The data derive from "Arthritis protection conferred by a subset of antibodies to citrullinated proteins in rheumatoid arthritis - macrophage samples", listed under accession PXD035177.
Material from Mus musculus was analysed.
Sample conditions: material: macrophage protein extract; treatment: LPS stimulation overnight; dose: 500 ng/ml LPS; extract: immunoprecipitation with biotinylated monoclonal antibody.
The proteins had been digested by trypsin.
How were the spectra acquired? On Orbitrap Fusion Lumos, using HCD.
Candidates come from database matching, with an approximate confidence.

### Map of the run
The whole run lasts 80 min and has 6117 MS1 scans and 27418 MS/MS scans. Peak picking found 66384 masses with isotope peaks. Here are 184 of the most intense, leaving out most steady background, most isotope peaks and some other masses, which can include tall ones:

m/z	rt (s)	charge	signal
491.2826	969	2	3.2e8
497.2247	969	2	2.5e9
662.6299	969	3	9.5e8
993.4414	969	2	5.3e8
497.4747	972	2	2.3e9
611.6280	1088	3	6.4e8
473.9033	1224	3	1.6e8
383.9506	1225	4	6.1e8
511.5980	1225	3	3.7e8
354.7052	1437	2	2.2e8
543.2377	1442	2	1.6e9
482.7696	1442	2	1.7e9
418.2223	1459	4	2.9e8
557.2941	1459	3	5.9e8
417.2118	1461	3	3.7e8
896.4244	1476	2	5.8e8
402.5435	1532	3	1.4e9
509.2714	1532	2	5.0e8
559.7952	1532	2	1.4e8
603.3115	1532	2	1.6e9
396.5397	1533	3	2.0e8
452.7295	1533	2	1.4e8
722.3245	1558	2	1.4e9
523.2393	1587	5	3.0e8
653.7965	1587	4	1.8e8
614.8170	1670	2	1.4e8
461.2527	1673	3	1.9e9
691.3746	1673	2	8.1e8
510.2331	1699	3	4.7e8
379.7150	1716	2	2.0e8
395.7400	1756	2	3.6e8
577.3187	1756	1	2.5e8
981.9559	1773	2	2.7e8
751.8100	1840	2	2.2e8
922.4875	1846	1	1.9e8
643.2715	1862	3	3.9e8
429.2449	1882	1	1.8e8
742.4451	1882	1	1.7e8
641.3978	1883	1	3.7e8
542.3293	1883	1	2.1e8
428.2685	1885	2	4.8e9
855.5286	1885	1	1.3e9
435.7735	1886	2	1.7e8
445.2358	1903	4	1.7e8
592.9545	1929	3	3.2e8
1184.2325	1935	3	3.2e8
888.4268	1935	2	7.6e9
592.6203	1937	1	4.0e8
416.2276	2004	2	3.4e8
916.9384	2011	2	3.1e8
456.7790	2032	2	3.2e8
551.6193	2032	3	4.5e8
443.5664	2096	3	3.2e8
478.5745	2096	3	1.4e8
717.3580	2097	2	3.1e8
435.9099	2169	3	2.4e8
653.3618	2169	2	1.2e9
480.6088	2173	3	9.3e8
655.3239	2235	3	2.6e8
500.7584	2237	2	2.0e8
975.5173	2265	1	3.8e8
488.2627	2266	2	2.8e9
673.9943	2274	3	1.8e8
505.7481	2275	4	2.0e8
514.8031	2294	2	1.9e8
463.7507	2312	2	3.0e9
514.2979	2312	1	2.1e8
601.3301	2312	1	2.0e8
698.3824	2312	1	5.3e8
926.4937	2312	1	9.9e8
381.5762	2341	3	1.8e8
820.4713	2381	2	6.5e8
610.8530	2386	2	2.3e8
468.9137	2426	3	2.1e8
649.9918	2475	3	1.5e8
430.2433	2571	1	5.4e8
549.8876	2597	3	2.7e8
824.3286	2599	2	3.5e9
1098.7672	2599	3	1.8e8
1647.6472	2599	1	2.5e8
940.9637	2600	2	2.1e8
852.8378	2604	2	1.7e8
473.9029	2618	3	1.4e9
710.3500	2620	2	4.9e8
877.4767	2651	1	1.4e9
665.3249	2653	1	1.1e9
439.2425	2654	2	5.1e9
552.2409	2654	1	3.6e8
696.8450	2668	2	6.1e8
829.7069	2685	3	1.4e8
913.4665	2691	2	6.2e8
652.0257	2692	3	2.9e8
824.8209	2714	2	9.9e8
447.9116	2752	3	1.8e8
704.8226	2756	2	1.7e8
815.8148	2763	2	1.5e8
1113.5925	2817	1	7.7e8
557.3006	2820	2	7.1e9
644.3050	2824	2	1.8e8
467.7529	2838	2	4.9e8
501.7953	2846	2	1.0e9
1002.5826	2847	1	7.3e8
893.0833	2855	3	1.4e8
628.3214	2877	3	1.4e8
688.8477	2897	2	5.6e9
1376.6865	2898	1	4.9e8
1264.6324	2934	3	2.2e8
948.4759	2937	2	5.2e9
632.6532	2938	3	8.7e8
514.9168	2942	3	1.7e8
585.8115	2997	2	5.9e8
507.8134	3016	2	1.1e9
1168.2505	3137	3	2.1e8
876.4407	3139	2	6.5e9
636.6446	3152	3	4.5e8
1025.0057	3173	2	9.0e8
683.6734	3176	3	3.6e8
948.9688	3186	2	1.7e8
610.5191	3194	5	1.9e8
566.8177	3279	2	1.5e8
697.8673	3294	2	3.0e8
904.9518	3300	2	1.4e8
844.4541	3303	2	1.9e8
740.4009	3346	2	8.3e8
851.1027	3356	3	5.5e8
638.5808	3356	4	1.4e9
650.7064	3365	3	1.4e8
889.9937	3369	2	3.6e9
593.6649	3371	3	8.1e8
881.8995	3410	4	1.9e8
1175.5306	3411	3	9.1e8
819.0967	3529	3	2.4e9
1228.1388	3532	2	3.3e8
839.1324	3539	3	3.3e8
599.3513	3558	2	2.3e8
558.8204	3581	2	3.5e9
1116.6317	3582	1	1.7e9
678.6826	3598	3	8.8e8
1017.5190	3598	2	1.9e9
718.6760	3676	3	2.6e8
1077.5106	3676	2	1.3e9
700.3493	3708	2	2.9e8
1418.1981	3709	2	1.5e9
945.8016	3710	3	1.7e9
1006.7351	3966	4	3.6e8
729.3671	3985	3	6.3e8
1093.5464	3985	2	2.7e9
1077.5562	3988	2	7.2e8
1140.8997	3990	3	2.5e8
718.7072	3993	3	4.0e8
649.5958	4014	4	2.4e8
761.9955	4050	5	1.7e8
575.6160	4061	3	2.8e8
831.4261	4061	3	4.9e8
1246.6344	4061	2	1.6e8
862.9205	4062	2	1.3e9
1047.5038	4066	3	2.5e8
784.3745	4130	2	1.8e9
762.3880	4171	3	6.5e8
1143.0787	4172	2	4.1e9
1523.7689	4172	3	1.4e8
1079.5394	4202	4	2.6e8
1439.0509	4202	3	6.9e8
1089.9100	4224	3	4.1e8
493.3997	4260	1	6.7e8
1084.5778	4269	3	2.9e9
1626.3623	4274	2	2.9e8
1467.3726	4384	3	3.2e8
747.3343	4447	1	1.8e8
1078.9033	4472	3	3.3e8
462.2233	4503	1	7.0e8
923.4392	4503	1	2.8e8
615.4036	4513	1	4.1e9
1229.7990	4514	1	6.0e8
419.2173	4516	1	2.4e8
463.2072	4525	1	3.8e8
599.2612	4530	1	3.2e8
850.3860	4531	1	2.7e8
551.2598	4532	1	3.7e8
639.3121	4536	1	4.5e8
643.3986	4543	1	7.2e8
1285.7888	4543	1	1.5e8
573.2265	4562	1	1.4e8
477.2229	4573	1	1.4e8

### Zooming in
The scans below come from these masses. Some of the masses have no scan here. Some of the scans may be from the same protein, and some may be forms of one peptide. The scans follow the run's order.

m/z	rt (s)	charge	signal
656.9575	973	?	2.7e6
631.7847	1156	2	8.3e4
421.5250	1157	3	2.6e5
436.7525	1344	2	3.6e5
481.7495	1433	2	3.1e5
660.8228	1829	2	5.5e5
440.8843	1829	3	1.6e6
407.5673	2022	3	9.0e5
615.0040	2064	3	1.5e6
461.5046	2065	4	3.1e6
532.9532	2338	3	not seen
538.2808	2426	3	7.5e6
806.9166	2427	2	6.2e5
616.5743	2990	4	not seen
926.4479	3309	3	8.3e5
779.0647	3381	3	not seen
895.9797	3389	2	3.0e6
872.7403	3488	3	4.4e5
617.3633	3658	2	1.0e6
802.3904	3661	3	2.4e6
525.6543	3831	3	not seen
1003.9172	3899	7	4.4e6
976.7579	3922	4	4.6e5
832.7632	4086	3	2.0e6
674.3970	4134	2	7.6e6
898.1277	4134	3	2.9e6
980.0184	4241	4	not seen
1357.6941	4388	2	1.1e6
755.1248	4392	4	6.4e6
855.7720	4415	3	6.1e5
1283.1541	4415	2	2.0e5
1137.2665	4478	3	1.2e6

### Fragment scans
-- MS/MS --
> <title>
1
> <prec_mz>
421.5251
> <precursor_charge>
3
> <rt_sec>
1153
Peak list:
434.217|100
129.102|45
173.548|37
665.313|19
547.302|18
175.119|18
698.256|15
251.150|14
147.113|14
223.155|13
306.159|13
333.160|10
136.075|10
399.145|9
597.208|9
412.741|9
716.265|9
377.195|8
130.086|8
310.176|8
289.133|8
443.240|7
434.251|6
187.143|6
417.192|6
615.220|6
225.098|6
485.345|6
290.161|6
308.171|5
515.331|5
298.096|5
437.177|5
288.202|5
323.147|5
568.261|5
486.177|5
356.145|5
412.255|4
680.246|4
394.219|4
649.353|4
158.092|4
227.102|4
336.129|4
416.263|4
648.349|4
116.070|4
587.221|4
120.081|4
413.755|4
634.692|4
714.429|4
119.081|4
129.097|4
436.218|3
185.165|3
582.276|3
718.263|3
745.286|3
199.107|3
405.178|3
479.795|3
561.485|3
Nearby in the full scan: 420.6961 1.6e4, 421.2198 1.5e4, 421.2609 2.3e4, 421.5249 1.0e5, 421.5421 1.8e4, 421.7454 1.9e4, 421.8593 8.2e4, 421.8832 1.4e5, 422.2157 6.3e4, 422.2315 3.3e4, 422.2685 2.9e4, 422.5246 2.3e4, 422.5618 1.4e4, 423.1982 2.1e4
Top hit: TC[+57.0215]HSETLGAMR
Match probability: 99%
Protein: 2'-5'-oligoadenylate synthase 3 (Oas3, Q8VI93)
Fragment annotation:
mz,ion
158.092,y1-NH3
175.119,y1
289.133,y2-NH3
306.159,y2
377.195,y3
399.145,b3
417.192,y4-NH3
434.217,y4
486.177,b4
547.302,y5
587.221,a5
597.208,b5-H2O
615.220,b5
648.349,y6
698.256,b6-H2O
716.265,b6

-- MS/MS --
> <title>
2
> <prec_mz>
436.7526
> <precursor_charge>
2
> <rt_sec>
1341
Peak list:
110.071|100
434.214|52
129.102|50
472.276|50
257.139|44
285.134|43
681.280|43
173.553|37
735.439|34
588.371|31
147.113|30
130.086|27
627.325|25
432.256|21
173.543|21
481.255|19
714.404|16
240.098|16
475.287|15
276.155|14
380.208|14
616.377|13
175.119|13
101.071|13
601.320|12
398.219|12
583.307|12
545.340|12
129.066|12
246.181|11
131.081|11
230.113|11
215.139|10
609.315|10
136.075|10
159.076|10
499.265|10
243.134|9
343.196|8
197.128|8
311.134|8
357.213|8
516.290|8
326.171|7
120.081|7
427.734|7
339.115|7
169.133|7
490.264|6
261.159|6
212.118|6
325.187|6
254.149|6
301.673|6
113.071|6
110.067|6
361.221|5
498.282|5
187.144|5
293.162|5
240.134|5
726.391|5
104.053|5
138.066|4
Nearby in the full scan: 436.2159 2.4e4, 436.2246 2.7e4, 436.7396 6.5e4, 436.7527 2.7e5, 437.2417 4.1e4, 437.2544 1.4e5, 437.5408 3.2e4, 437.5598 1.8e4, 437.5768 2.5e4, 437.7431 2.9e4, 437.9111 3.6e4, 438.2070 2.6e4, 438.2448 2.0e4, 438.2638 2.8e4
Top hit: HFLTQVK
Match probability: 99%
Protein: 2'-5'-oligoadenylate synthase 3 (Oas3, Q8VI93)
Fragment annotation:
mz,ion
101.071,imm. Q
110.071,imm. H
120.081,imm. F
129.102,y1-H2O
130.086,y1-NH3
147.113,y1
187.144,int. LT-CO
197.128,int. LT-H2O
215.139,int. LT
230.113,int. TQ
246.181,y2
257.139,a2
261.159,int. FL
285.134,b2
325.187,int. LTQ-H2O
343.196,int. LTQ
357.213,y3-NH3
380.208,b3-H2O
398.219,b3
475.287,y4
481.255,b4-H2O
490.264,int. FLTQ
499.265,b4
588.371,y5
609.315,b5-H2O
627.325,b5
726.391,b6
735.439,y6
Apparently also in the isolation window: EQALAVSR (2+, m/z 437.24): y1 175.119, y3 361.221, y4 432.256, y5 545.340, y6 616.377

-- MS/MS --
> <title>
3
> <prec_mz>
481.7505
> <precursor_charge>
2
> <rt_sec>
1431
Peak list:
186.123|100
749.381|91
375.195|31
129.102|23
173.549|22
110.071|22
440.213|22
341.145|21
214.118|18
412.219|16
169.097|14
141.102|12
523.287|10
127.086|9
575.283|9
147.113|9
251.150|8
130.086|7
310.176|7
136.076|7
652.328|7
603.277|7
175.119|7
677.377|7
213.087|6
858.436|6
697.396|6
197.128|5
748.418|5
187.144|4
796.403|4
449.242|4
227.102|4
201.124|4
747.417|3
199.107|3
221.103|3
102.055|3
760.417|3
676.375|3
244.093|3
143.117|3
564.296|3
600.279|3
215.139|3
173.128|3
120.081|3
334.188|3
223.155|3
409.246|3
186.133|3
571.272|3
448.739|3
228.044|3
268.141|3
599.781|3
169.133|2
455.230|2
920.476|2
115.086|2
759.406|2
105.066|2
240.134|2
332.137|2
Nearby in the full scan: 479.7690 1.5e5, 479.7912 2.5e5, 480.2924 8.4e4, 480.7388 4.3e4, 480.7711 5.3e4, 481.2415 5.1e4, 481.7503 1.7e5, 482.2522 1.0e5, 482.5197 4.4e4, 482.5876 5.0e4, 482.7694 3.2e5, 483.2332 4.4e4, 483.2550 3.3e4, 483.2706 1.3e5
Top hit: NVPENVYK
Match probability: 99%
Protein: MS4A4C protein (Ms4a4c, Q9D3F6)
Fragment annotation:
mz,ion
102.055,imm. E
129.102,y1-H2O
130.086,y1-NH3
136.076,imm. Y
147.113,y1
169.133,int. VP-CO
186.123,a2
197.128,int. VP
199.107,int. PE-CO
214.118,b2
227.102,int. PE
244.093,int. EN
310.176,y2
341.145,int. PEN
375.195,y6 2+
409.246,y3
412.219,a4
440.213,b4
523.287,y4
603.277,int. PENVY
652.328,y5
749.381,y6

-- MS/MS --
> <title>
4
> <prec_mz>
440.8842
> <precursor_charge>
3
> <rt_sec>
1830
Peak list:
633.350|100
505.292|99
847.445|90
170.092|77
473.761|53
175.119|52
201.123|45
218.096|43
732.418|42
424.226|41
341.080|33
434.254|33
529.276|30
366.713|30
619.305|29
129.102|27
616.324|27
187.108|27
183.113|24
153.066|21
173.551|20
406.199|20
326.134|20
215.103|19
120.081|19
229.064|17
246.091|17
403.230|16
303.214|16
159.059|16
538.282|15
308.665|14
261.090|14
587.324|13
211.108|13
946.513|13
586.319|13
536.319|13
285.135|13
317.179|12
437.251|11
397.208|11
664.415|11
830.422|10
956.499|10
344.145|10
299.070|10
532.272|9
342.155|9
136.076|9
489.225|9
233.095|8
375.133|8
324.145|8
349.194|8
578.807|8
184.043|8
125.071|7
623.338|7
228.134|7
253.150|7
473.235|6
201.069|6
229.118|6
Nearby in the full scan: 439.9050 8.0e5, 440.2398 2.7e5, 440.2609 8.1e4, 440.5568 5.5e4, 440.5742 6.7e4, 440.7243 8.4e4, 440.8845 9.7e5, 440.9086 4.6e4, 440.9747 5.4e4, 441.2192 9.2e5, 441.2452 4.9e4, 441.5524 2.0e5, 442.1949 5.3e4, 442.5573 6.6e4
Top hit: NMEVDVQAMKR
Match probability: 99%
Protein: Sphingosine-1-phosphate lyase 1 (Sgpl1, Q8R0X7)
Fragment annotation:
mz,ion
175.119,y1
187.108,int. VD-CO
201.123,int. EV-CO
211.108,int. EV-H2O
215.103,int. VD
218.096,a2
228.134,int. VQ
229.064,b2-NH3
229.118,int. EV
233.095,int. ME-CO
246.091,b2
253.150,y4 2+
261.090,int. ME
303.214,y2
308.665,y5-NH3 2+
317.179,y5 2+
326.134,int. EVD-H2O
344.145,int. EVD
366.713,y6 2+
375.133,b3
424.226,y7 2+
434.254,y3
473.761,y8 2+
505.292,y4
529.276,y9-H2O 2+
538.282,y9 2+
616.324,y5-NH3
633.350,y5
732.418,y6
830.422,y7-NH3
847.445,y7
946.513,y8
Apparently also in the isolation window: GASKEILSEVER (3+, m/z 439.91): y3 403.230, b5 473.235, y4 532.272, b6 586.319, y5 619.305

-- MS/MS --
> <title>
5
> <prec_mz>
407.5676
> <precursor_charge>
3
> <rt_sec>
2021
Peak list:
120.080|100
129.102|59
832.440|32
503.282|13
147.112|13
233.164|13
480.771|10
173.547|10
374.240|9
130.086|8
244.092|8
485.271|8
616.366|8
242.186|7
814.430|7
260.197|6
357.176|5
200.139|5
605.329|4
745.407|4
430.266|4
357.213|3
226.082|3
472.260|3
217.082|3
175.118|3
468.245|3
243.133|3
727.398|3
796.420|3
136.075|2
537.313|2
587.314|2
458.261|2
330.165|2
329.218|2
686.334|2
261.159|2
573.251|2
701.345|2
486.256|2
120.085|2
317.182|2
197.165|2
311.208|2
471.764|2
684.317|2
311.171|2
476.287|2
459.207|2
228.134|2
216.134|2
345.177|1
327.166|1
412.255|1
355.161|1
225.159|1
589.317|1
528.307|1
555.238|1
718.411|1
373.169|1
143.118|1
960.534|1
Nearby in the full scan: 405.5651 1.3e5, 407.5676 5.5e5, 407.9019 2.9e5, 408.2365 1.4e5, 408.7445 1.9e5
Top hit: FLKSELENIK
Match probability: 99%
Protein: Sphingosine-1-phosphate lyase 1 (Sgpl1, Q8R0X7)
Fragment annotation:
mz,ion
120.080,imm. F
129.102,y1-H2O
130.086,y1-NH3
147.112,y1
200.139,int. NI-CO
216.134,int. KS
217.082,int. SE
226.082,int. EN-H2O
228.134,int. NI
233.164,a2
242.186,y2-H2O
243.133,int. EL
244.092,int. EN
260.197,y2
261.159,b2
311.208,int. LKS-H2O
327.166,int. KSE-H2O
329.218,int. LKS
330.165,int. SEL
345.177,int. KSE
357.176,int. LEN
357.213,y3-NH3
374.240,y3
458.261,int. LKSE
459.207,int. SELE
471.764,y8-H2O 2+
472.260,y8-NH3 2+
476.287,b4
480.771,y8 2+
485.271,y4-H2O
486.256,y4-NH3
503.282,y4
528.307,y9-H2O 2+
537.313,y9 2+
587.314,b5-H2O
605.329,b5
616.366,y5
718.411,b6
727.398,y6-H2O
745.407,y6
814.430,y7-H2O
832.440,y7
960.534,y8

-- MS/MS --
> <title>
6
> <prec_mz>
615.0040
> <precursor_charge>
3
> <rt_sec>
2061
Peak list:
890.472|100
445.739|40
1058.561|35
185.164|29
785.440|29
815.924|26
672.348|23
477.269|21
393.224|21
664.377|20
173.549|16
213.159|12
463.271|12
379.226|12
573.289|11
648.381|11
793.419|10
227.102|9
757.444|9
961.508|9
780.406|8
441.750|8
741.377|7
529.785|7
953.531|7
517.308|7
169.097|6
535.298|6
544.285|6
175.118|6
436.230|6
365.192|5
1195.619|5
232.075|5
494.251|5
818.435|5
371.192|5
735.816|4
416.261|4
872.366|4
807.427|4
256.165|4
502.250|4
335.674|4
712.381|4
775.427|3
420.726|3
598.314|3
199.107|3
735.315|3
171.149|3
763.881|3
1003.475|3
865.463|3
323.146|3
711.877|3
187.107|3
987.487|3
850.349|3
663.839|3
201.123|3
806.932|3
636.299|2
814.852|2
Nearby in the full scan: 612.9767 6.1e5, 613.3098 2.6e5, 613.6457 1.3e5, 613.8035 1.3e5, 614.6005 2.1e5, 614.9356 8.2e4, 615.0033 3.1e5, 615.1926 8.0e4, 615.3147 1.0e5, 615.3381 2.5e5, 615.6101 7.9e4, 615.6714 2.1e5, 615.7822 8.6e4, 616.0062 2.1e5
Top hit: LVAHNLHPAPEFTAAVR
Match probability: 99%
Protein: 2'-5'-oligoadenylate synthase 3 (Oas3, Q8VI93)
Fragment annotation:
mz,ion
169.097,int. PA
175.118,y1
185.164,a2
199.107,int. PE-CO
213.159,b2
227.102,int. PE
323.146,int. AHN
365.192,int. HNL
393.224,b7 2+
416.261,y4
436.230,int. AHNL
441.750,b8 2+
445.739,y8 2+
477.269,b9 2+
502.250,int. HNLH
517.308,y5
529.785,y10 2+
535.298,b5
544.285,y15 3+
598.314,y11 2+
648.381,b6
664.377,y6
711.877,y13 2+
712.381,y13 2+ 13C
741.377,b14-NH3 2+
757.444,a7
780.406,y14 2+
785.440,b7
793.419,y7
815.924,y15 2+
865.463,y16 2+
890.472,y8
953.531,b9
961.508,y9
1058.561,y10
1195.619,y11

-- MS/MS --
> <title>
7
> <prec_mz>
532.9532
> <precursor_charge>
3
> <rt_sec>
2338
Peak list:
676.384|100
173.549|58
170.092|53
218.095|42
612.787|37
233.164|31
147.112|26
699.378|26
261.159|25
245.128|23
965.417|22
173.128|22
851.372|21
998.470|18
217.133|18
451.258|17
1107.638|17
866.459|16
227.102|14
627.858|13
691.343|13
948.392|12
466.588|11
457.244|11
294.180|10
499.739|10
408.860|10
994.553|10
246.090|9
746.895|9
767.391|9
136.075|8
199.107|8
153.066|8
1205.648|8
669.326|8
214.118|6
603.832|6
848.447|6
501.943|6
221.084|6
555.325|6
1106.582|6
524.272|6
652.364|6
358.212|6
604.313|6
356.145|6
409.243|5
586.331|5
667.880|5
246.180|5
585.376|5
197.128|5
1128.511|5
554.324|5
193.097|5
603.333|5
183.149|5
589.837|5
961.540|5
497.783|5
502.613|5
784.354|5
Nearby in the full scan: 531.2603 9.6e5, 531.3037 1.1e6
Top hit: NMPFLKVDKDYVK
Match probability: 99%
Protein: Sphingosine-1-phosphate lyase 1 (Sgpl1, Q8R0X7)
Fragment annotation:
mz,ion
136.075,imm. Y
147.112,y1
218.095,a2
246.090,b2
246.180,y2
358.212,int. PFL
409.243,y3
451.258,y11 3+
497.783,y8 2+
524.272,y4
554.324,y9 2+
585.376,int. PFLKV
627.858,y10 2+
652.364,y5
676.384,y11 2+
767.391,y6
848.447,y7-H2O
866.459,y7
994.553,y8
1107.638,y9

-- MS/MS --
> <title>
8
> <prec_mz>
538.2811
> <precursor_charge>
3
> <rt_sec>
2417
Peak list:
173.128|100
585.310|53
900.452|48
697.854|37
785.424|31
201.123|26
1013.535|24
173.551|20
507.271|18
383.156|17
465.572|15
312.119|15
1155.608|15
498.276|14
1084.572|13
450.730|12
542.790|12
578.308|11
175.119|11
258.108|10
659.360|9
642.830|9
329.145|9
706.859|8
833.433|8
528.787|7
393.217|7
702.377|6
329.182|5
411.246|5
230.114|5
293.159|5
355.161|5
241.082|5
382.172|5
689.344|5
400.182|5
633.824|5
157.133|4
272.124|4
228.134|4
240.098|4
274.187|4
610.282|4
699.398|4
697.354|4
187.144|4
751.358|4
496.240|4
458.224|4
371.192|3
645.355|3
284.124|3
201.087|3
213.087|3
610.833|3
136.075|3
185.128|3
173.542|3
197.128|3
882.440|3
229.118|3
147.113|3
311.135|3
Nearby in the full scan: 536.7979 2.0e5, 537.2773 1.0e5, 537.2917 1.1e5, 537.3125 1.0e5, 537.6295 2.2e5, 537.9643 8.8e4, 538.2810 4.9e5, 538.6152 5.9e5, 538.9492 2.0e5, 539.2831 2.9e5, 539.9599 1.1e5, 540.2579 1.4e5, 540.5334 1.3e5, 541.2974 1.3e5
Top hit: TVQEAALDSISSHVR
Match probability: 99%
Protein: 2'-5'-oligoadenylate synthase 3 (Oas3, Q8VI93)
Fragment annotation:
mz,ion
157.133,int. AL-CO
173.128,a2
175.119,y1
185.128,int. AL
201.087,int. EA
201.123,b2
228.134,int. VQ
229.118,int. LD
230.114,int. QE-CO
240.098,int. QE-H2O
258.108,int. QE
272.124,int. EAA
274.187,y2
293.159,y5 2+
311.135,int. QEA-H2O
329.145,int. QEA
329.182,b3
371.192,int. AALD
393.217,y7 2+
400.182,int. QEAA
411.246,y3
450.730,y8 2+
458.224,b4
498.276,y4
507.271,y9 2+
542.790,y10 2+
578.308,y11 2+
585.310,y5
633.824,y12-H2O 2+
642.830,y12 2+
697.854,y13-H2O 2+
706.859,y13 2+
785.424,y7
882.440,y8-H2O
900.452,y8
1013.535,y9
1084.572,y10
1155.608,y11

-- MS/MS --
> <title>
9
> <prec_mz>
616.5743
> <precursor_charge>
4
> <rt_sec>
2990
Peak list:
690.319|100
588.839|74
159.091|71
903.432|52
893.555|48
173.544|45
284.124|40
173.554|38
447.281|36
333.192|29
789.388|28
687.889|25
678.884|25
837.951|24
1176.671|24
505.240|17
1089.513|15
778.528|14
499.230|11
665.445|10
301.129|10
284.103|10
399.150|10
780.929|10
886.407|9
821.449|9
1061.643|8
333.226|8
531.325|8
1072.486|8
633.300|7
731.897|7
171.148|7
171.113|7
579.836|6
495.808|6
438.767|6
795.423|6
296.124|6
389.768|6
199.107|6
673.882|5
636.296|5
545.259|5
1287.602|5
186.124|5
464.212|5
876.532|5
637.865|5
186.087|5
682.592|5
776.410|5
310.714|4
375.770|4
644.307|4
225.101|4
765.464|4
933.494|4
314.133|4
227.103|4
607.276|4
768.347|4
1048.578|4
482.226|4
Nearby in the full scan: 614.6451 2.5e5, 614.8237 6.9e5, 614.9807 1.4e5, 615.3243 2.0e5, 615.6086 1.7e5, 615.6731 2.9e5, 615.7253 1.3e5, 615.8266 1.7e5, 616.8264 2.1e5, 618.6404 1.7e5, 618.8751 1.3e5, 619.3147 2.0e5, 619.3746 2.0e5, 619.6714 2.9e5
Top hit: KARPLVLDPADPTWNVGQGDWK
Match probability: 99%
Protein: 2'-5'-oligoadenylate synthase 3 (Oas3, Q8VI93)
Fragment annotation:
mz,ion
159.091,imm. W
171.113,int. PT-CO
186.087,int. GQ
199.107,int. PT
284.124,int. DPA
296.124,int. DPT-H2O
301.129,int. WN
314.133,int. DPT
333.192,y2
333.226,b6 2+
389.768,b7 2+
399.150,int. DPAD
438.767,b8-NH3 2+
447.281,b8 2+
482.226,int. PADPT
495.808,b9 2+
499.230,int. PTWN
505.240,y4
531.325,b10 2+
545.259,y9 2+
579.836,b11-H2O 2+
588.839,b11 2+
633.300,y5
644.307,y11 2+
665.445,b6
678.884,b13-H2O 2+
687.889,b13 2+
690.319,y6
778.528,b7
780.929,b14 2+
789.388,y7
837.951,b15 2+
876.532,b8-NH3
886.407,y8-NH3
893.555,b8
903.432,y8
1061.643,b10
1072.486,y9-NH3
1089.513,y9
1176.671,b11
1287.602,y11

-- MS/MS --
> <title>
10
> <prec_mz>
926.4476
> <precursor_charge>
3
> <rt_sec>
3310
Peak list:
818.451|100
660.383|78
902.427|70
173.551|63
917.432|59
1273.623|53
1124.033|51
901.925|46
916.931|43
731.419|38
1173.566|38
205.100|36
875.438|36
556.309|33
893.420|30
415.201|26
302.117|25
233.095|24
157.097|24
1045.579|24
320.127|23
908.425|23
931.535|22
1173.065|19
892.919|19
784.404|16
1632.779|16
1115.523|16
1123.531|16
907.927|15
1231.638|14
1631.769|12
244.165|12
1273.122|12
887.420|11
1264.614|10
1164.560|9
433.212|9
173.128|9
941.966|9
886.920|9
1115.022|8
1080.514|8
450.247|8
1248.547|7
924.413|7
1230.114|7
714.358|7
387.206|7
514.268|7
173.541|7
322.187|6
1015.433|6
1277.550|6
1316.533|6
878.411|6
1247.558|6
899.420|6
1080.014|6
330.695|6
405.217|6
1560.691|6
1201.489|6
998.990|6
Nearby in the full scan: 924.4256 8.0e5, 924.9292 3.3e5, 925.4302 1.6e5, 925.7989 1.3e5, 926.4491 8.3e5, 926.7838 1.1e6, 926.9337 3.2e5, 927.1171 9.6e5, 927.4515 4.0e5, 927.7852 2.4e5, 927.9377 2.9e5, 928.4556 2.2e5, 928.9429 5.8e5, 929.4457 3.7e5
Top hit: TMSIVSYNHLGNNDGQ[+0.9840]NLSAPLQFR
Match probability: 75%
Other contenders: TMSIVSYNHLGNN[+0.9840]DGQNLSAPLQFR (prob. 10%); TMSIVSYNHLGN[+0.9840]NDGQNLSAPLQFR (prob. 5%)
The site of the modification is ambiguous.
Protein: Inositol-3-phosphate synthase 1 (Isyna1, Q9JHU9)
Fragment annotation (top candidate):
mz,ion
205.100,a2
233.095,b2
302.117,b3-H2O
320.127,b3
322.187,y2
330.695,y5 2+
405.217,a4
415.201,b4-H2O
433.212,b4
450.247,y3
514.268,b5-H2O
660.383,y5
731.419,y6
818.451,y7
878.411,b8-H2O
931.535,y8
1045.579,y9
1080.014,y19 2+
1080.514,y19 2+ 13C
1115.022,y20-NH3 2+
1115.523,y20-NH3 2+ 13C
1123.531,y20 2+
1173.065,y21 2+
1173.566,y21 2+ 13C
1231.638,y11
1264.614,y23-NH3 2+
1273.122,y23 2+
1631.769,y15
1632.779,y15 13C

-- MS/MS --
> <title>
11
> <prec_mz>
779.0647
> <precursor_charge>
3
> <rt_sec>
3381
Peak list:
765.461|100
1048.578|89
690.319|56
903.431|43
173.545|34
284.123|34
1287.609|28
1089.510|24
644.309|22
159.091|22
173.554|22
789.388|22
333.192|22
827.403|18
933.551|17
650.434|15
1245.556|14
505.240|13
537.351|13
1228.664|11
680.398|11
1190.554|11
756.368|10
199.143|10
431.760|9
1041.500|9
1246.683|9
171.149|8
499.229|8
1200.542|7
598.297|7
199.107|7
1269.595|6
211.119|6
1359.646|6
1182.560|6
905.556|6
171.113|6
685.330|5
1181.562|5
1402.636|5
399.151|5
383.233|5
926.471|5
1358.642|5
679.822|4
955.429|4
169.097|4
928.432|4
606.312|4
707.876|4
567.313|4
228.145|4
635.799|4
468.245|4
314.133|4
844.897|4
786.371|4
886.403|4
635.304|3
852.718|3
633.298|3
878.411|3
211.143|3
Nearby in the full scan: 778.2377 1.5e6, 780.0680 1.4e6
Compared with scan 9, the neutral mass is about 128.10 Da lighter. Recurring here: scan 9's y4, y5, y6, y7, y8, y9, y11 and y11 2+. Shifted by that mass, divided by the ion's charge: that scan's b6 to 537.351 (b5 here), b7 to 650.434 (b6 here), b8 to 765.461 (b7 here), b8 2+ to 383.233 (b7 2+ here), b9 2+ to 431.760 (b8 2+ here).
Top hit: ARPLVLDPADPTWNVGQGDWK
Match probability: 99%
Protein: 2'-5'-oligoadenylate synthase 3 (Oas3, Q8VI93)
Fragment annotation:
mz,ion
159.091,imm. W
169.097,int. PA
171.113,int. PT-CO
199.107,int. PT
211.119,b2-NH3
211.143,int. PL
228.145,b2
284.123,int. DPA
314.133,int. DPT
333.192,y2
383.233,b7 2+
399.151,int. DPAD
431.760,b8 2+
499.229,int. PTWN
505.240,y4
537.351,b5
598.297,int. PTWNV
633.298,y5
635.304,y11-H2O 2+
635.799,y11-NH3 2+
644.309,y11 2+
650.434,b6
690.319,y6
707.876,b13-H2O 2+
765.461,b7
789.388,y7
886.403,y8-NH3
903.431,y8
905.556,a9
933.551,b9
1048.578,b10
1089.510,y9
1190.554,y10
1228.664,b12-H2O
1246.683,b12
1269.595,y11-H2O
1287.609,y11
1402.636,y12

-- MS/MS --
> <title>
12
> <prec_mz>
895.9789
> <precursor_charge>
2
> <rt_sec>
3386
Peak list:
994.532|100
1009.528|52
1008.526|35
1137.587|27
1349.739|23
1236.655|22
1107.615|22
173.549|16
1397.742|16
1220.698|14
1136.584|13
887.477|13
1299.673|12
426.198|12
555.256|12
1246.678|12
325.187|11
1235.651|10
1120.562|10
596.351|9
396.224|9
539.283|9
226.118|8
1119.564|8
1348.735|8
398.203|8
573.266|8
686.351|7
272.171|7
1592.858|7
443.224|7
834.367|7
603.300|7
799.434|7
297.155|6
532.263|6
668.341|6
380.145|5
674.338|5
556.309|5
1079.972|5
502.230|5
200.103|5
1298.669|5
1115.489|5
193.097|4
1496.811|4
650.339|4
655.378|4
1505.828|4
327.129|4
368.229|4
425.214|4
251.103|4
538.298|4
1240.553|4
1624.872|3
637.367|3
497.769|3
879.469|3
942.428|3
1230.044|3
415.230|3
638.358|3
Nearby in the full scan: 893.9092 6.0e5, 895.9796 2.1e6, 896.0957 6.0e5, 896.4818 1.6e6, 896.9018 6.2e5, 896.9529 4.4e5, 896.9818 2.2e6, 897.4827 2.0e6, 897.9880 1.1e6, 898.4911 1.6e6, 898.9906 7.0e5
Top hit: QASGVLVQPWEGPGLPR
Match probability: 90%
Protein: 2'-5'-oligoadenylate synthase 3 (Oas3, Q8VI93)
Fragment annotation:
mz,ion
200.103,b2
272.171,y2
325.187,int. VQP
327.129,b4-NH3
368.229,y3-NH3
415.230,a5
425.214,b5-H2O
426.198,b5-NH3
443.224,b5
538.298,b6-H2O
539.283,b6-NH3
556.309,b6
596.351,y6
637.367,b7-H2O
655.378,b7
1008.526,y9
1119.564,y10-NH3
1120.562,y10-NH3 13C
1136.584,y10
1235.651,y11
1348.735,y12

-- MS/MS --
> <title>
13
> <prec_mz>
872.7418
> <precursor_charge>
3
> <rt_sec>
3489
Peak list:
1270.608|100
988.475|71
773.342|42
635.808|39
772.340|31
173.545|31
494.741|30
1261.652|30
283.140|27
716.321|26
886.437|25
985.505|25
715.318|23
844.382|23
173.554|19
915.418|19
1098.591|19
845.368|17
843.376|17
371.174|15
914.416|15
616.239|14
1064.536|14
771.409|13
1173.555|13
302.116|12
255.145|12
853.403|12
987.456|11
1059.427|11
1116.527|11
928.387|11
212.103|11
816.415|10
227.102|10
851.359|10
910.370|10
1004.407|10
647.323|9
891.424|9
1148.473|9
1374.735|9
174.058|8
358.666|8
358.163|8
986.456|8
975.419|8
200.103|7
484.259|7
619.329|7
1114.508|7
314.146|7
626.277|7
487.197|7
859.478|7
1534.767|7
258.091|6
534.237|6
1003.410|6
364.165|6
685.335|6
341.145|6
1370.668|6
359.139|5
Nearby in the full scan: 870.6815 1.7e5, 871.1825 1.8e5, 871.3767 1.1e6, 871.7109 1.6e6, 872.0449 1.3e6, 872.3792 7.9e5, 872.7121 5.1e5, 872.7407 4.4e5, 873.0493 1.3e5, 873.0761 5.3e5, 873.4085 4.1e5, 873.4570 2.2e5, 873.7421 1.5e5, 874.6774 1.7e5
Top hit: [+42.0106]-MQGQEQTTMAVVPGGAPPSENSVMK
Match probability: 99%
Protein: MS4A4C protein (Ms4a4c, Q9D3F6)
Fragment annotation:
mz,ion
174.058,b1
212.103,int. PGG
283.140,int. PGGA
302.116,b2
314.146,int. QGQ
359.139,b3
487.197,b4
494.741,y9 2+
616.239,b5
635.808,y13 2+
886.437,y18 2+
891.424,y8
928.387,b8-H2O
988.475,y9
1059.427,b9-H2O
1116.527,y11
1148.473,b10
1173.555,y12
1270.608,y13
Apparently also in the isolation window: FSFC[+57.0215]FSPEPEAEAQAAAGPGPC[+57.0215]ER (3+, m/z 871.38): y6 715.318, y7 772.340, y8 843.376, y9 914.416

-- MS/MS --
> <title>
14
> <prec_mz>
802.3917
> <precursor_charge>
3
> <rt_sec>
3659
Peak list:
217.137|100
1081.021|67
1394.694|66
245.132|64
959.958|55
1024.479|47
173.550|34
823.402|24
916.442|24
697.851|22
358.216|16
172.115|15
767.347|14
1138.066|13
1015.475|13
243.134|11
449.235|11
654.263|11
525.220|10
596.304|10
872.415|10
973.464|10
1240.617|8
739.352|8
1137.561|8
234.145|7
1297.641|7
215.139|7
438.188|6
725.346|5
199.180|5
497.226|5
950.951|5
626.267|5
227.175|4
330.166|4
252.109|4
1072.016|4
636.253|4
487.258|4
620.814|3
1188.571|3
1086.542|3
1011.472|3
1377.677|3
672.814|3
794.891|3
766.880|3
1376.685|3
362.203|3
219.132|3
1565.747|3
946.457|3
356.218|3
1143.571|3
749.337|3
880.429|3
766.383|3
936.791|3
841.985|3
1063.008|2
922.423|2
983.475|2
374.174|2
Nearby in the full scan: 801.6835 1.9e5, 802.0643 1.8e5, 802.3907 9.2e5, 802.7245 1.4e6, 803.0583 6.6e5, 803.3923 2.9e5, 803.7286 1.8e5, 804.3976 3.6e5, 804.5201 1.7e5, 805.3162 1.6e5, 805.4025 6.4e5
Top hit: MLLESWGGHPGPGLTFEFSQSK
Match probability: 99%
Protein: 2'-5'-oligoadenylate synthase 3 (Oas3, Q8VI93)
Fragment annotation:
mz,ion
199.180,int. LL-CO
215.139,int. LT
217.137,a2
227.175,int. LL
234.145,y2
243.134,int. LE
245.132,b2
252.109,int. GGH
330.166,int. LES
356.218,int. LLE
358.216,b3
362.203,y3
438.188,int. WGGH
449.235,y4
487.258,b4
596.304,y5
620.814,y11 2+
697.851,y13 2+
725.346,y6
766.383,y14 2+
766.880,y14 2+ 13C
794.891,y15 2+
823.402,y16 2+
872.415,y7
916.442,y17 2+
950.951,y18-H2O 2+
959.958,y18 2+
973.464,y8
983.475,a9
1011.472,b9
1015.475,y19-H2O 2+
1024.479,y19 2+
1072.016,y20-H2O 2+
1081.021,y20 2+
1086.542,y9
1137.561,y21 2+
1138.066,y21 2+ 13C
1143.571,y10
1240.617,y11
1297.641,y12
1376.685,y13-H2O
1377.677,y13-NH3
1394.694,y13

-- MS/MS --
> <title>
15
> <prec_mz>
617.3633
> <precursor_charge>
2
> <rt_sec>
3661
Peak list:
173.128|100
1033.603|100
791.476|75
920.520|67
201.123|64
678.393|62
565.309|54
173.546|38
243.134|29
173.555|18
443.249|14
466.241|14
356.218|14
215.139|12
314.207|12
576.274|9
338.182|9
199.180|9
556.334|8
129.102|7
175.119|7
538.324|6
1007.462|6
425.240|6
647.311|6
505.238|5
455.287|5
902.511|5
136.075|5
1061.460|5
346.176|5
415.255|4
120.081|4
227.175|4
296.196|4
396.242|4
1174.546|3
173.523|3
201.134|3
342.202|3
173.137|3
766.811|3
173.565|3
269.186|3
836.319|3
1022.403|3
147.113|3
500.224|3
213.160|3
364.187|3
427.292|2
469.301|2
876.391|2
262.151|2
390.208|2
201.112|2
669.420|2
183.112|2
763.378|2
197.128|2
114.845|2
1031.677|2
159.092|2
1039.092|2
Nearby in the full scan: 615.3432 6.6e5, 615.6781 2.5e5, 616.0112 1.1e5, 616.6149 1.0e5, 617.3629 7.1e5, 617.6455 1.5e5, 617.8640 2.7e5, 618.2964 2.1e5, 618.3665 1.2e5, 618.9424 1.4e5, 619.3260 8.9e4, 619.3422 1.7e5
Top hit: TVLELIVQYR
Match probability: 99%
Protein: 2'-5'-oligoadenylate synthase 3 (Oas3, Q8VI93)
Fragment annotation:
mz,ion
136.075,imm. Y
173.128,a2
175.119,y1
183.112,b2-H2O
199.180,int. LI-CO
201.123,b2
213.160,int. VL
215.139,int. LE-CO
227.175,int. LI
243.134,int. LE
296.196,b3-H2O
314.207,b3
338.182,y2
342.202,int. VLE
356.218,int. LEL
396.242,y6 2+
415.255,a4
425.240,b4-H2O
443.249,b4
455.287,int. VLEL
466.241,y3
469.301,int. LELI
538.324,b5-H2O
556.334,b5
565.309,y4
669.420,b6
678.393,y5
791.476,y6
902.511,y7-H2O
920.520,y7
1033.603,y8

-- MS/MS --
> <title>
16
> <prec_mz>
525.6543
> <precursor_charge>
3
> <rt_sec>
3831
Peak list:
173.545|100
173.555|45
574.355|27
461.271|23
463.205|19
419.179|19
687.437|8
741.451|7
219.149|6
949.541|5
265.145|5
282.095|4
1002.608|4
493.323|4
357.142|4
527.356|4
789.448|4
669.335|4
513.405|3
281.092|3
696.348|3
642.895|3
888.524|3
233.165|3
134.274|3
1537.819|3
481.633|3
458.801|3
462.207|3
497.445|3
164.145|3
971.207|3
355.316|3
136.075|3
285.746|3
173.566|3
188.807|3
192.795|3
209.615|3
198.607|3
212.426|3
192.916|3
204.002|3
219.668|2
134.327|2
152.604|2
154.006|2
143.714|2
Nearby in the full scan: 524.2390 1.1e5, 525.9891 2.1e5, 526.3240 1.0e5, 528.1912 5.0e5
Top hit: VKSVLVDFLIGSGLK
Match probability: 90%
Protein: Inositol-3-phosphate synthase 1 (Isyna1, Q9JHU9)
Fragment annotation:
mz,ion
461.271,y5
527.356,b5
574.355,y6
687.437,y7
741.451,b7
888.524,b8
949.541,y9

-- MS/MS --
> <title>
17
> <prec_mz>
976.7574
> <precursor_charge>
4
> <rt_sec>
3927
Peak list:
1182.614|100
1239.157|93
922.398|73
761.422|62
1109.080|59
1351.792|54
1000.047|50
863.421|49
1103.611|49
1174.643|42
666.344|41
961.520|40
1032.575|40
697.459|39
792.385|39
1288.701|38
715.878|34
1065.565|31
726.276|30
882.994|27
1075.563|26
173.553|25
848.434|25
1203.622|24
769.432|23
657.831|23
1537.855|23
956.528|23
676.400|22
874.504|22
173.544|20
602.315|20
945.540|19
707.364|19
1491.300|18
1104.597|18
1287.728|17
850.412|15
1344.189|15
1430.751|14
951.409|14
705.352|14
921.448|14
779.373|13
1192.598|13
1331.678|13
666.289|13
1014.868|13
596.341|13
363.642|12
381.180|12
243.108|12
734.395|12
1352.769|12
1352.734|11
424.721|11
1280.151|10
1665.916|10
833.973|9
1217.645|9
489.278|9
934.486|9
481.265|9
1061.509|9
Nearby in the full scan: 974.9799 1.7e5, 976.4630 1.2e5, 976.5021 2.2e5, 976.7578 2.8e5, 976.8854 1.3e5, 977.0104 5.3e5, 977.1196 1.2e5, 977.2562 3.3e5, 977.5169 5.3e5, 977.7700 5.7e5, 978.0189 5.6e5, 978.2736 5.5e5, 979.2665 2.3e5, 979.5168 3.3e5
Top hit: HWC[+57.0215]QNPVPGLSLQFIEQKPNALQLQLASTDLSNR via the M+1 peak
Match probability: 55%
Protein: 2'-5'-oligoadenylate synthase 3 (Oas3, Q8VI93), if the peptide is right
Fragment annotation:
mz,ion
363.642,b5 2+
489.278,y4
705.352,y6
726.276,b5
792.385,y7
863.421,y8
922.398,b7
1217.645,y11
1491.300,y27 2+

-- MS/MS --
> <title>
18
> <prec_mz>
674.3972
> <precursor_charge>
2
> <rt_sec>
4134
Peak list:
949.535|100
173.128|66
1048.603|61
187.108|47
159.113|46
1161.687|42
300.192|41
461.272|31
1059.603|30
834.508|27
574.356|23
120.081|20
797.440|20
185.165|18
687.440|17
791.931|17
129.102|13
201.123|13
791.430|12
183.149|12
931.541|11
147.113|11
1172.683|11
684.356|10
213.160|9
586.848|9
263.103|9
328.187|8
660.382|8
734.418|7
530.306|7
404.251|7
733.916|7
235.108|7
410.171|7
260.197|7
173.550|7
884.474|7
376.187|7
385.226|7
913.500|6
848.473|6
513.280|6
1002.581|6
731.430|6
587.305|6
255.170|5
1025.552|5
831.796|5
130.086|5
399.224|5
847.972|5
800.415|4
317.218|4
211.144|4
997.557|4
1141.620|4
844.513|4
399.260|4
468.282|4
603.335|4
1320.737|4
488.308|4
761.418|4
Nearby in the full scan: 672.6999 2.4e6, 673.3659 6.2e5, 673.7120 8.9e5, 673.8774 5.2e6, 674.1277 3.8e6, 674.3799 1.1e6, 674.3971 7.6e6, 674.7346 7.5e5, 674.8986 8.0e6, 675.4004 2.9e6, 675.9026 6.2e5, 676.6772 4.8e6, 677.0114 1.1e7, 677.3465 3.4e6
Relative to scan 16, the neutral mass is about 227.16 Da lighter. Shared peaks include scan 16's y5, y6, y7 and y9. Moved by the same mass: scan 16's b5 to 300.192 (b3 here).
Top hit: SVLVDFLIGSGLK
Match probability: 99%
Protein: Inositol-3-phosphate synthase 1 (Isyna1, Q9JHU9)
Fragment annotation:
mz,ion
120.081,imm. F
129.102,y1-H2O
130.086,y1-NH3
147.113,y1
159.113,a2
185.165,int. VL-CO
187.108,b2
213.160,int. VL
235.108,int. DF-CO
260.197,y2
263.103,int. DF
300.192,b3
317.218,y3
328.187,int. LVD
376.187,int. DFL
399.260,b4
404.251,y4
461.272,y5
574.356,y6
687.440,y7
834.508,y8
949.535,y9
1048.603,y10
1161.687,y11

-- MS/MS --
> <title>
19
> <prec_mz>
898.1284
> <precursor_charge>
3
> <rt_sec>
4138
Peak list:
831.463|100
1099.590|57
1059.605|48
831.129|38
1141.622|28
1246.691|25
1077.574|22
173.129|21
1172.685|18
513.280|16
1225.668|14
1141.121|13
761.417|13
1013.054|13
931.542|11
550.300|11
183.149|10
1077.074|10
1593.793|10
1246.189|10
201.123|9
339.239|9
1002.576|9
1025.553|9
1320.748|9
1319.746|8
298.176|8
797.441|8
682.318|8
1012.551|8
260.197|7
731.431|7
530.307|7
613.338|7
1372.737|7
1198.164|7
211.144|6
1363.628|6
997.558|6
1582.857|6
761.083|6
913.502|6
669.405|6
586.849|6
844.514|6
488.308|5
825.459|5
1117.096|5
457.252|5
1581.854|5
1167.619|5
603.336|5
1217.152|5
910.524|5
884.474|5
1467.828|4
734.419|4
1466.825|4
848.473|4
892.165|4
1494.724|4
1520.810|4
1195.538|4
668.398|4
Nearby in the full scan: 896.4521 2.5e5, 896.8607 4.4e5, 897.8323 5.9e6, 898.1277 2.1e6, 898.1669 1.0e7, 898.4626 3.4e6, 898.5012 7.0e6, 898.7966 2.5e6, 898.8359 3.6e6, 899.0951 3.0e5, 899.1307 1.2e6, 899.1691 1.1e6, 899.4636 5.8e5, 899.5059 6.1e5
Top hit: LASADGEHWIDVSLVPAFDVLGQPR
Match probability: 60%
Protein: 2'-5'-oligoadenylate synthase 3 (Oas3, Q8VI93), if the peptide is right
Fragment annotation:
mz,ion
457.252,y4
550.300,y10 2+
669.405,y6
682.318,b13-H2O 2+
1099.590,y10
1195.538,b11
1363.628,b13-H2O
1494.724,b14
1593.793,b15

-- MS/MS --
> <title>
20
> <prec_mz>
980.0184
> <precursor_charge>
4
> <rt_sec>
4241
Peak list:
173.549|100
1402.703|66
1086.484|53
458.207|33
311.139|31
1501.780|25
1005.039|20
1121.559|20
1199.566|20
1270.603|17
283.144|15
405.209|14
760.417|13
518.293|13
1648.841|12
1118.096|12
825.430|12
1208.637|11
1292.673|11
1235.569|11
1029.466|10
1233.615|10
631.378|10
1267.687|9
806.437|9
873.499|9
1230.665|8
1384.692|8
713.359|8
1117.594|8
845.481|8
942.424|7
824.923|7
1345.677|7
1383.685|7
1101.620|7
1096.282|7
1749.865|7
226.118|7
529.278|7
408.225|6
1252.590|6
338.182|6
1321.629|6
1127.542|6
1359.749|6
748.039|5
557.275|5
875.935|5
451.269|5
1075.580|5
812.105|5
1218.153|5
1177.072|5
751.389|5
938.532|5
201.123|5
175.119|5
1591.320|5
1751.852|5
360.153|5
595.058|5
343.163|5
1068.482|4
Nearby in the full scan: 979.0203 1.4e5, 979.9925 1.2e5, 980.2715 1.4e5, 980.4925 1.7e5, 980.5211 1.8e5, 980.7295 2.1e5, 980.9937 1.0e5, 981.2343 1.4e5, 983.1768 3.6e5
Top hit: FLKSELENIKNIFIFGDPQLSVIALGSNDFDIYR via the M+1 peak
Match probability: 85%
Protein: Sphingosine-1-phosphate lyase 1 (Sgpl1, Q8R0X7)
Fragment annotation:
mz,ion
175.119,y1
338.182,y2
408.225,int. FIF
451.269,y3
529.278,b9-NH3 2+
713.359,y5
812.105,b21 3+
845.481,b14 2+
942.424,y7
1005.039,b17 2+
1029.466,y8
1068.482,y9-H2O
1086.484,y9
1117.594,b19 2+
1118.096,b19 2+ 13C
1199.566,y10
1208.637,b21-H2O 2+
1252.590,y11-H2O
1270.603,y11
1383.685,y12
1384.692,y12 13C
1591.320,y28-NH3 2+

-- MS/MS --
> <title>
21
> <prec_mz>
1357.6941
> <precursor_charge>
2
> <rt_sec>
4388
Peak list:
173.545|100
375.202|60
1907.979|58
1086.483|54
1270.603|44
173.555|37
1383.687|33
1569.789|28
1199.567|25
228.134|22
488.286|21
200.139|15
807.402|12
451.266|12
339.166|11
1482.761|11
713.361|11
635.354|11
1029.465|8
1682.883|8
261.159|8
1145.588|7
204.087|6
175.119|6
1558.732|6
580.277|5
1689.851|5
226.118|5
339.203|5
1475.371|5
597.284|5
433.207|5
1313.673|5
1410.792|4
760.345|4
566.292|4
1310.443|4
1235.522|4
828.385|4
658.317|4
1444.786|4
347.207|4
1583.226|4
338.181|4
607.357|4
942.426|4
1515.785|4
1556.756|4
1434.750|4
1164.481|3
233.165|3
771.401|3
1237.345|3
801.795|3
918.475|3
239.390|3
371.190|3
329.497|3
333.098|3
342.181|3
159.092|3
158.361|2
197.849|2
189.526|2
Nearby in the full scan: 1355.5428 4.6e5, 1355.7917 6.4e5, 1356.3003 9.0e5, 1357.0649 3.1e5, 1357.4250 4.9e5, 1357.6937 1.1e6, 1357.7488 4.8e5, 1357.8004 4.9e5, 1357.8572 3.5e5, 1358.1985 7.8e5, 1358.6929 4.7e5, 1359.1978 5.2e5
Top hit: NIFIFGDPQLSVIALGSNDFDIYR
Match probability: 99%
Protein: Sphingosine-1-phosphate lyase 1 (Sgpl1, Q8R0X7)
Fragment annotation:
mz,ion
175.119,y1
200.139,a2
226.118,int. PQ
228.134,b2
233.165,int. IF-CO
261.159,int. IF
338.181,y2
339.203,int. PQL
347.207,a3
375.202,b3
433.207,int. IFGD
451.266,y3
488.286,b4
566.292,y4
607.357,a5
635.354,b5
713.361,y5
807.402,b7
828.385,y6
942.426,y7
1029.465,y8
1086.483,y9
1145.588,b10
1199.567,y10
1270.603,y11
1383.687,y12
1444.786,b13
1482.761,y13
1569.789,y14
1682.883,y15
1907.979,y17

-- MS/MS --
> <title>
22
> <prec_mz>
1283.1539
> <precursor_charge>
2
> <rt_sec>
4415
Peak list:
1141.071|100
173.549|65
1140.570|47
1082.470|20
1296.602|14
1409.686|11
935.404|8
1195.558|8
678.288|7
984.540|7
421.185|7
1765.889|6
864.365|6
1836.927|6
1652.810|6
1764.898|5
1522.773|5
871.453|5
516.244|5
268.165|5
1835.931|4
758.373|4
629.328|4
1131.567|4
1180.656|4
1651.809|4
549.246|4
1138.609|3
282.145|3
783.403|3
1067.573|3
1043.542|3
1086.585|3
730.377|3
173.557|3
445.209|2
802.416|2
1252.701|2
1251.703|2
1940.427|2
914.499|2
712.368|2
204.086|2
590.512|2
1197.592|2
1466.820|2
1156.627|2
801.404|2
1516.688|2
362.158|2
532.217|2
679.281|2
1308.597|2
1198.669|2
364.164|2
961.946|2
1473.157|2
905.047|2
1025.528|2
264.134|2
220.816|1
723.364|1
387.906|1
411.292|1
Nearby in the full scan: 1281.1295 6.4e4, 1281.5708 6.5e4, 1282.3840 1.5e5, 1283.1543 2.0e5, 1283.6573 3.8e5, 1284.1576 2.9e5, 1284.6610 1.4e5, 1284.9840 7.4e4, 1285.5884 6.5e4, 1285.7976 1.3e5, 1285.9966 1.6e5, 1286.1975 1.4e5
Top hit: ATLPPSYALELLTIFAWEQGC[+57.0215]GK
Match probability: 99%
Protein: 2'-5'-oligoadenylate synthase 3 (Oas3, Q8VI93)
Fragment annotation:
mz,ion
264.134,int. PPS-H2O
268.165,b3-H2O
282.145,int. PPS
364.164,y3
421.185,y4
445.209,int. PPSY
516.244,int. PPSYA
532.217,y5-NH3
549.246,y5
629.328,int. PPSYAL
678.288,y6
712.368,b7-H2O
730.377,b7
783.403,b8-H2O
864.365,y7
914.499,b9
935.404,y8
1025.528,b10-H2O
1043.542,b10
1082.470,y9
1131.567,y20-H2O 2+
1138.609,b11-H2O
1140.570,y20 2+
1141.071,y20 2+ 13C
1156.627,b11
1195.558,y10
1251.703,b12-H2O
1252.701,b12-H2O 13C
1296.602,y11
1409.686,y12
1522.773,y13
1651.809,y14
1652.810,y14 13C
1764.898,y15
1765.889,y15 13C
1835.931,y16
1836.927,y16 13C

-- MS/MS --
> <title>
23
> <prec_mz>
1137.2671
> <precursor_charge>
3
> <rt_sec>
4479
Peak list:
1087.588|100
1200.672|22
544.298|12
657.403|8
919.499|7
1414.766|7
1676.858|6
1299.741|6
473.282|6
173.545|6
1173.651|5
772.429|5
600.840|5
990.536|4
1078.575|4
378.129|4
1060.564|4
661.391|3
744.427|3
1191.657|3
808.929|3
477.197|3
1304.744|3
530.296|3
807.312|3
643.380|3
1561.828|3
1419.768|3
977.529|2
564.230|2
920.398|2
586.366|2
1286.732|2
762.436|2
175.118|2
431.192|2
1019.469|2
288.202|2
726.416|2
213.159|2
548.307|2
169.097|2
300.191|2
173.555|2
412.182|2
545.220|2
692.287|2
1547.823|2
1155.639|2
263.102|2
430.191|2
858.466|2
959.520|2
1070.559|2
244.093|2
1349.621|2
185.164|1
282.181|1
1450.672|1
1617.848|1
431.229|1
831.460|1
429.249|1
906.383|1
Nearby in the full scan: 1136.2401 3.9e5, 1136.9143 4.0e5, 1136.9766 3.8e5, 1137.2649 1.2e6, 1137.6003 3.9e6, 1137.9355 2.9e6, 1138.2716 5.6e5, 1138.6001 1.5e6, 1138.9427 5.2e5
Top hit: VLSFTLTSQTLLDQSVDFDVLPAFDALGQLR
Match probability: 99%
Protein: 2'-5'-oligoadenylate synthase 3 (Oas3, Q8VI93)
Fragment annotation:
mz,ion
169.097,int. PA
175.118,y1
185.164,a2
213.159,b2
244.093,int. DQ
263.102,int. DF
282.181,b3-H2O
288.202,y2
300.191,b3
378.129,int. DFD
429.249,b4-H2O
430.191,int. DQSV
431.192,int. PAFD
473.282,y4
477.197,int. VDFD
530.296,b5-H2O
544.298,y10 2+
548.307,b5
586.366,y5
600.840,y11 2+
643.380,b6-H2O
657.403,y6
661.391,b6
744.427,b7-H2O
762.436,b7
772.429,y7
831.460,b8-H2O
919.499,y8
959.520,b9-H2O
977.529,b9
990.536,y9
1060.564,b10-H2O
1070.559,y10-NH3
1078.575,b10
1087.588,y10
1173.651,b11-H2O
1191.657,b11
1200.672,y11
1286.732,b12-H2O
1299.741,y12
1304.744,b12
1414.766,y13
1419.768,b13
1547.823,b14
1561.828,y14
1617.848,b15-NH3
1676.858,y15

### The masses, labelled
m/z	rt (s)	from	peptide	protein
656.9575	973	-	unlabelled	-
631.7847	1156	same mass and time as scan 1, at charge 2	TC[+57.0215]HSETLGAMR	Oas3
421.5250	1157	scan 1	TC[+57.0215]HSETLGAMR	Oas3
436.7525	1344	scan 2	HFLTQVK	Oas3
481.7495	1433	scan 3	NVPENVYK	Ms4a4c
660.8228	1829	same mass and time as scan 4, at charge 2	NMEVDVQAMKR	Sgpl1
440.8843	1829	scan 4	NMEVDVQAMKR	Sgpl1
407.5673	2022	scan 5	FLKSELENIK	Sgpl1
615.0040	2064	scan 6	LVAHNLHPAPEFTAAVR	Oas3
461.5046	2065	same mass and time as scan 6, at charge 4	LVAHNLHPAPEFTAAVR	Oas3
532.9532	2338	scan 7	NMPFLKVDKDYVK	Sgpl1
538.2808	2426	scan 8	TVQEAALDSISSHVR	Oas3
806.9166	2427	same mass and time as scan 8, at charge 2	TVQEAALDSISSHVR	Oas3
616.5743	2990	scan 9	KARPLVLDPADPTWNVGQGDWK	Oas3
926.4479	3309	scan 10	TMSIVSYNHLGNNDGQ[+0.9840]NLSAPLQFR (site uncertain)	Isyna1
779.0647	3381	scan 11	ARPLVLDPADPTWNVGQGDWK	Oas3
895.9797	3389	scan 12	QASGVLVQPWEGPGLPR	Oas3
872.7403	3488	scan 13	[+42.0106]-MQGQEQTTMAVVPGGAPPSENSVMK	Ms4a4c
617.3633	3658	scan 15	TVLELIVQYR	Oas3
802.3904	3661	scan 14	MLLESWGGHPGPGLTFEFSQSK	Oas3
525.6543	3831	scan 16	VKSVLVDFLIGSGLK	Isyna1
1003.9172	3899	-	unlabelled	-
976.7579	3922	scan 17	HWC[+57.0215]QNPVPGLSLQFIEQKPNALQLQLASTDLSNR via the M+1 peak (uncertain)	Oas3, if the peptide is right
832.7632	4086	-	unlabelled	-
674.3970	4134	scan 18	SVLVDFLIGSGLK	Isyna1
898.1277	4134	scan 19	LASADGEHWIDVSLVPAFDVLGQPR (uncertain)	Oas3, if the peptide is right
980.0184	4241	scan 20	FLKSELENIKNIFIFGDPQLSVIALGSNDFDIYR via the M+1 peak	Sgpl1
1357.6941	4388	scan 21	NIFIFGDPQLSVIALGSNDFDIYR	Sgpl1
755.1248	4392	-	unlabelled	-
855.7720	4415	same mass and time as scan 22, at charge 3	ATLPPSYALELLTIFAWEQGC[+57.0215]GK	Oas3
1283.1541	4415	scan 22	ATLPPSYALELLTIFAWEQGC[+57.0215]GK	Oas3
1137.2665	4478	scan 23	VLSFTLTSQTLLDQSVDFDVLPAFDALGQLR	Oas3

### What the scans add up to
- Scans 1, 2, 6, 8, 9, 11, 12, 14, 15, 22 and 23: 11 peptides of 2'-5'-oligoadenylate synthase 3 (Oas3, Q8VI93). These scans cover residues 14-30, 91-123, 219-241, 329-345, 418-432, 744-765, 819-825, 921-951 and 1048-1057 of its 1138 residues. Scans 17 and 19 may belong here too.
- Scans 3 and 13: 2 peptides of MS4A4C protein (Ms4a4c, Q9D3F6). These scans cover residues 1-25 and 212-219 of its 226 residues.
- Scans 4, 5, 7, 20 and 21: 5 peptides of Sphingosine-1-phosphate lyase 1 (Sgpl1, Q8R0X7). These scans cover residues 102-114, 264-274 and 429-462 of its 568 residues.
- Scans 10, 16 and 18: 3 peptides of Inositol-3-phosphate synthase 1 (Isyna1, Q9JHU9). These scans cover residues 311-350 of its 557 residues.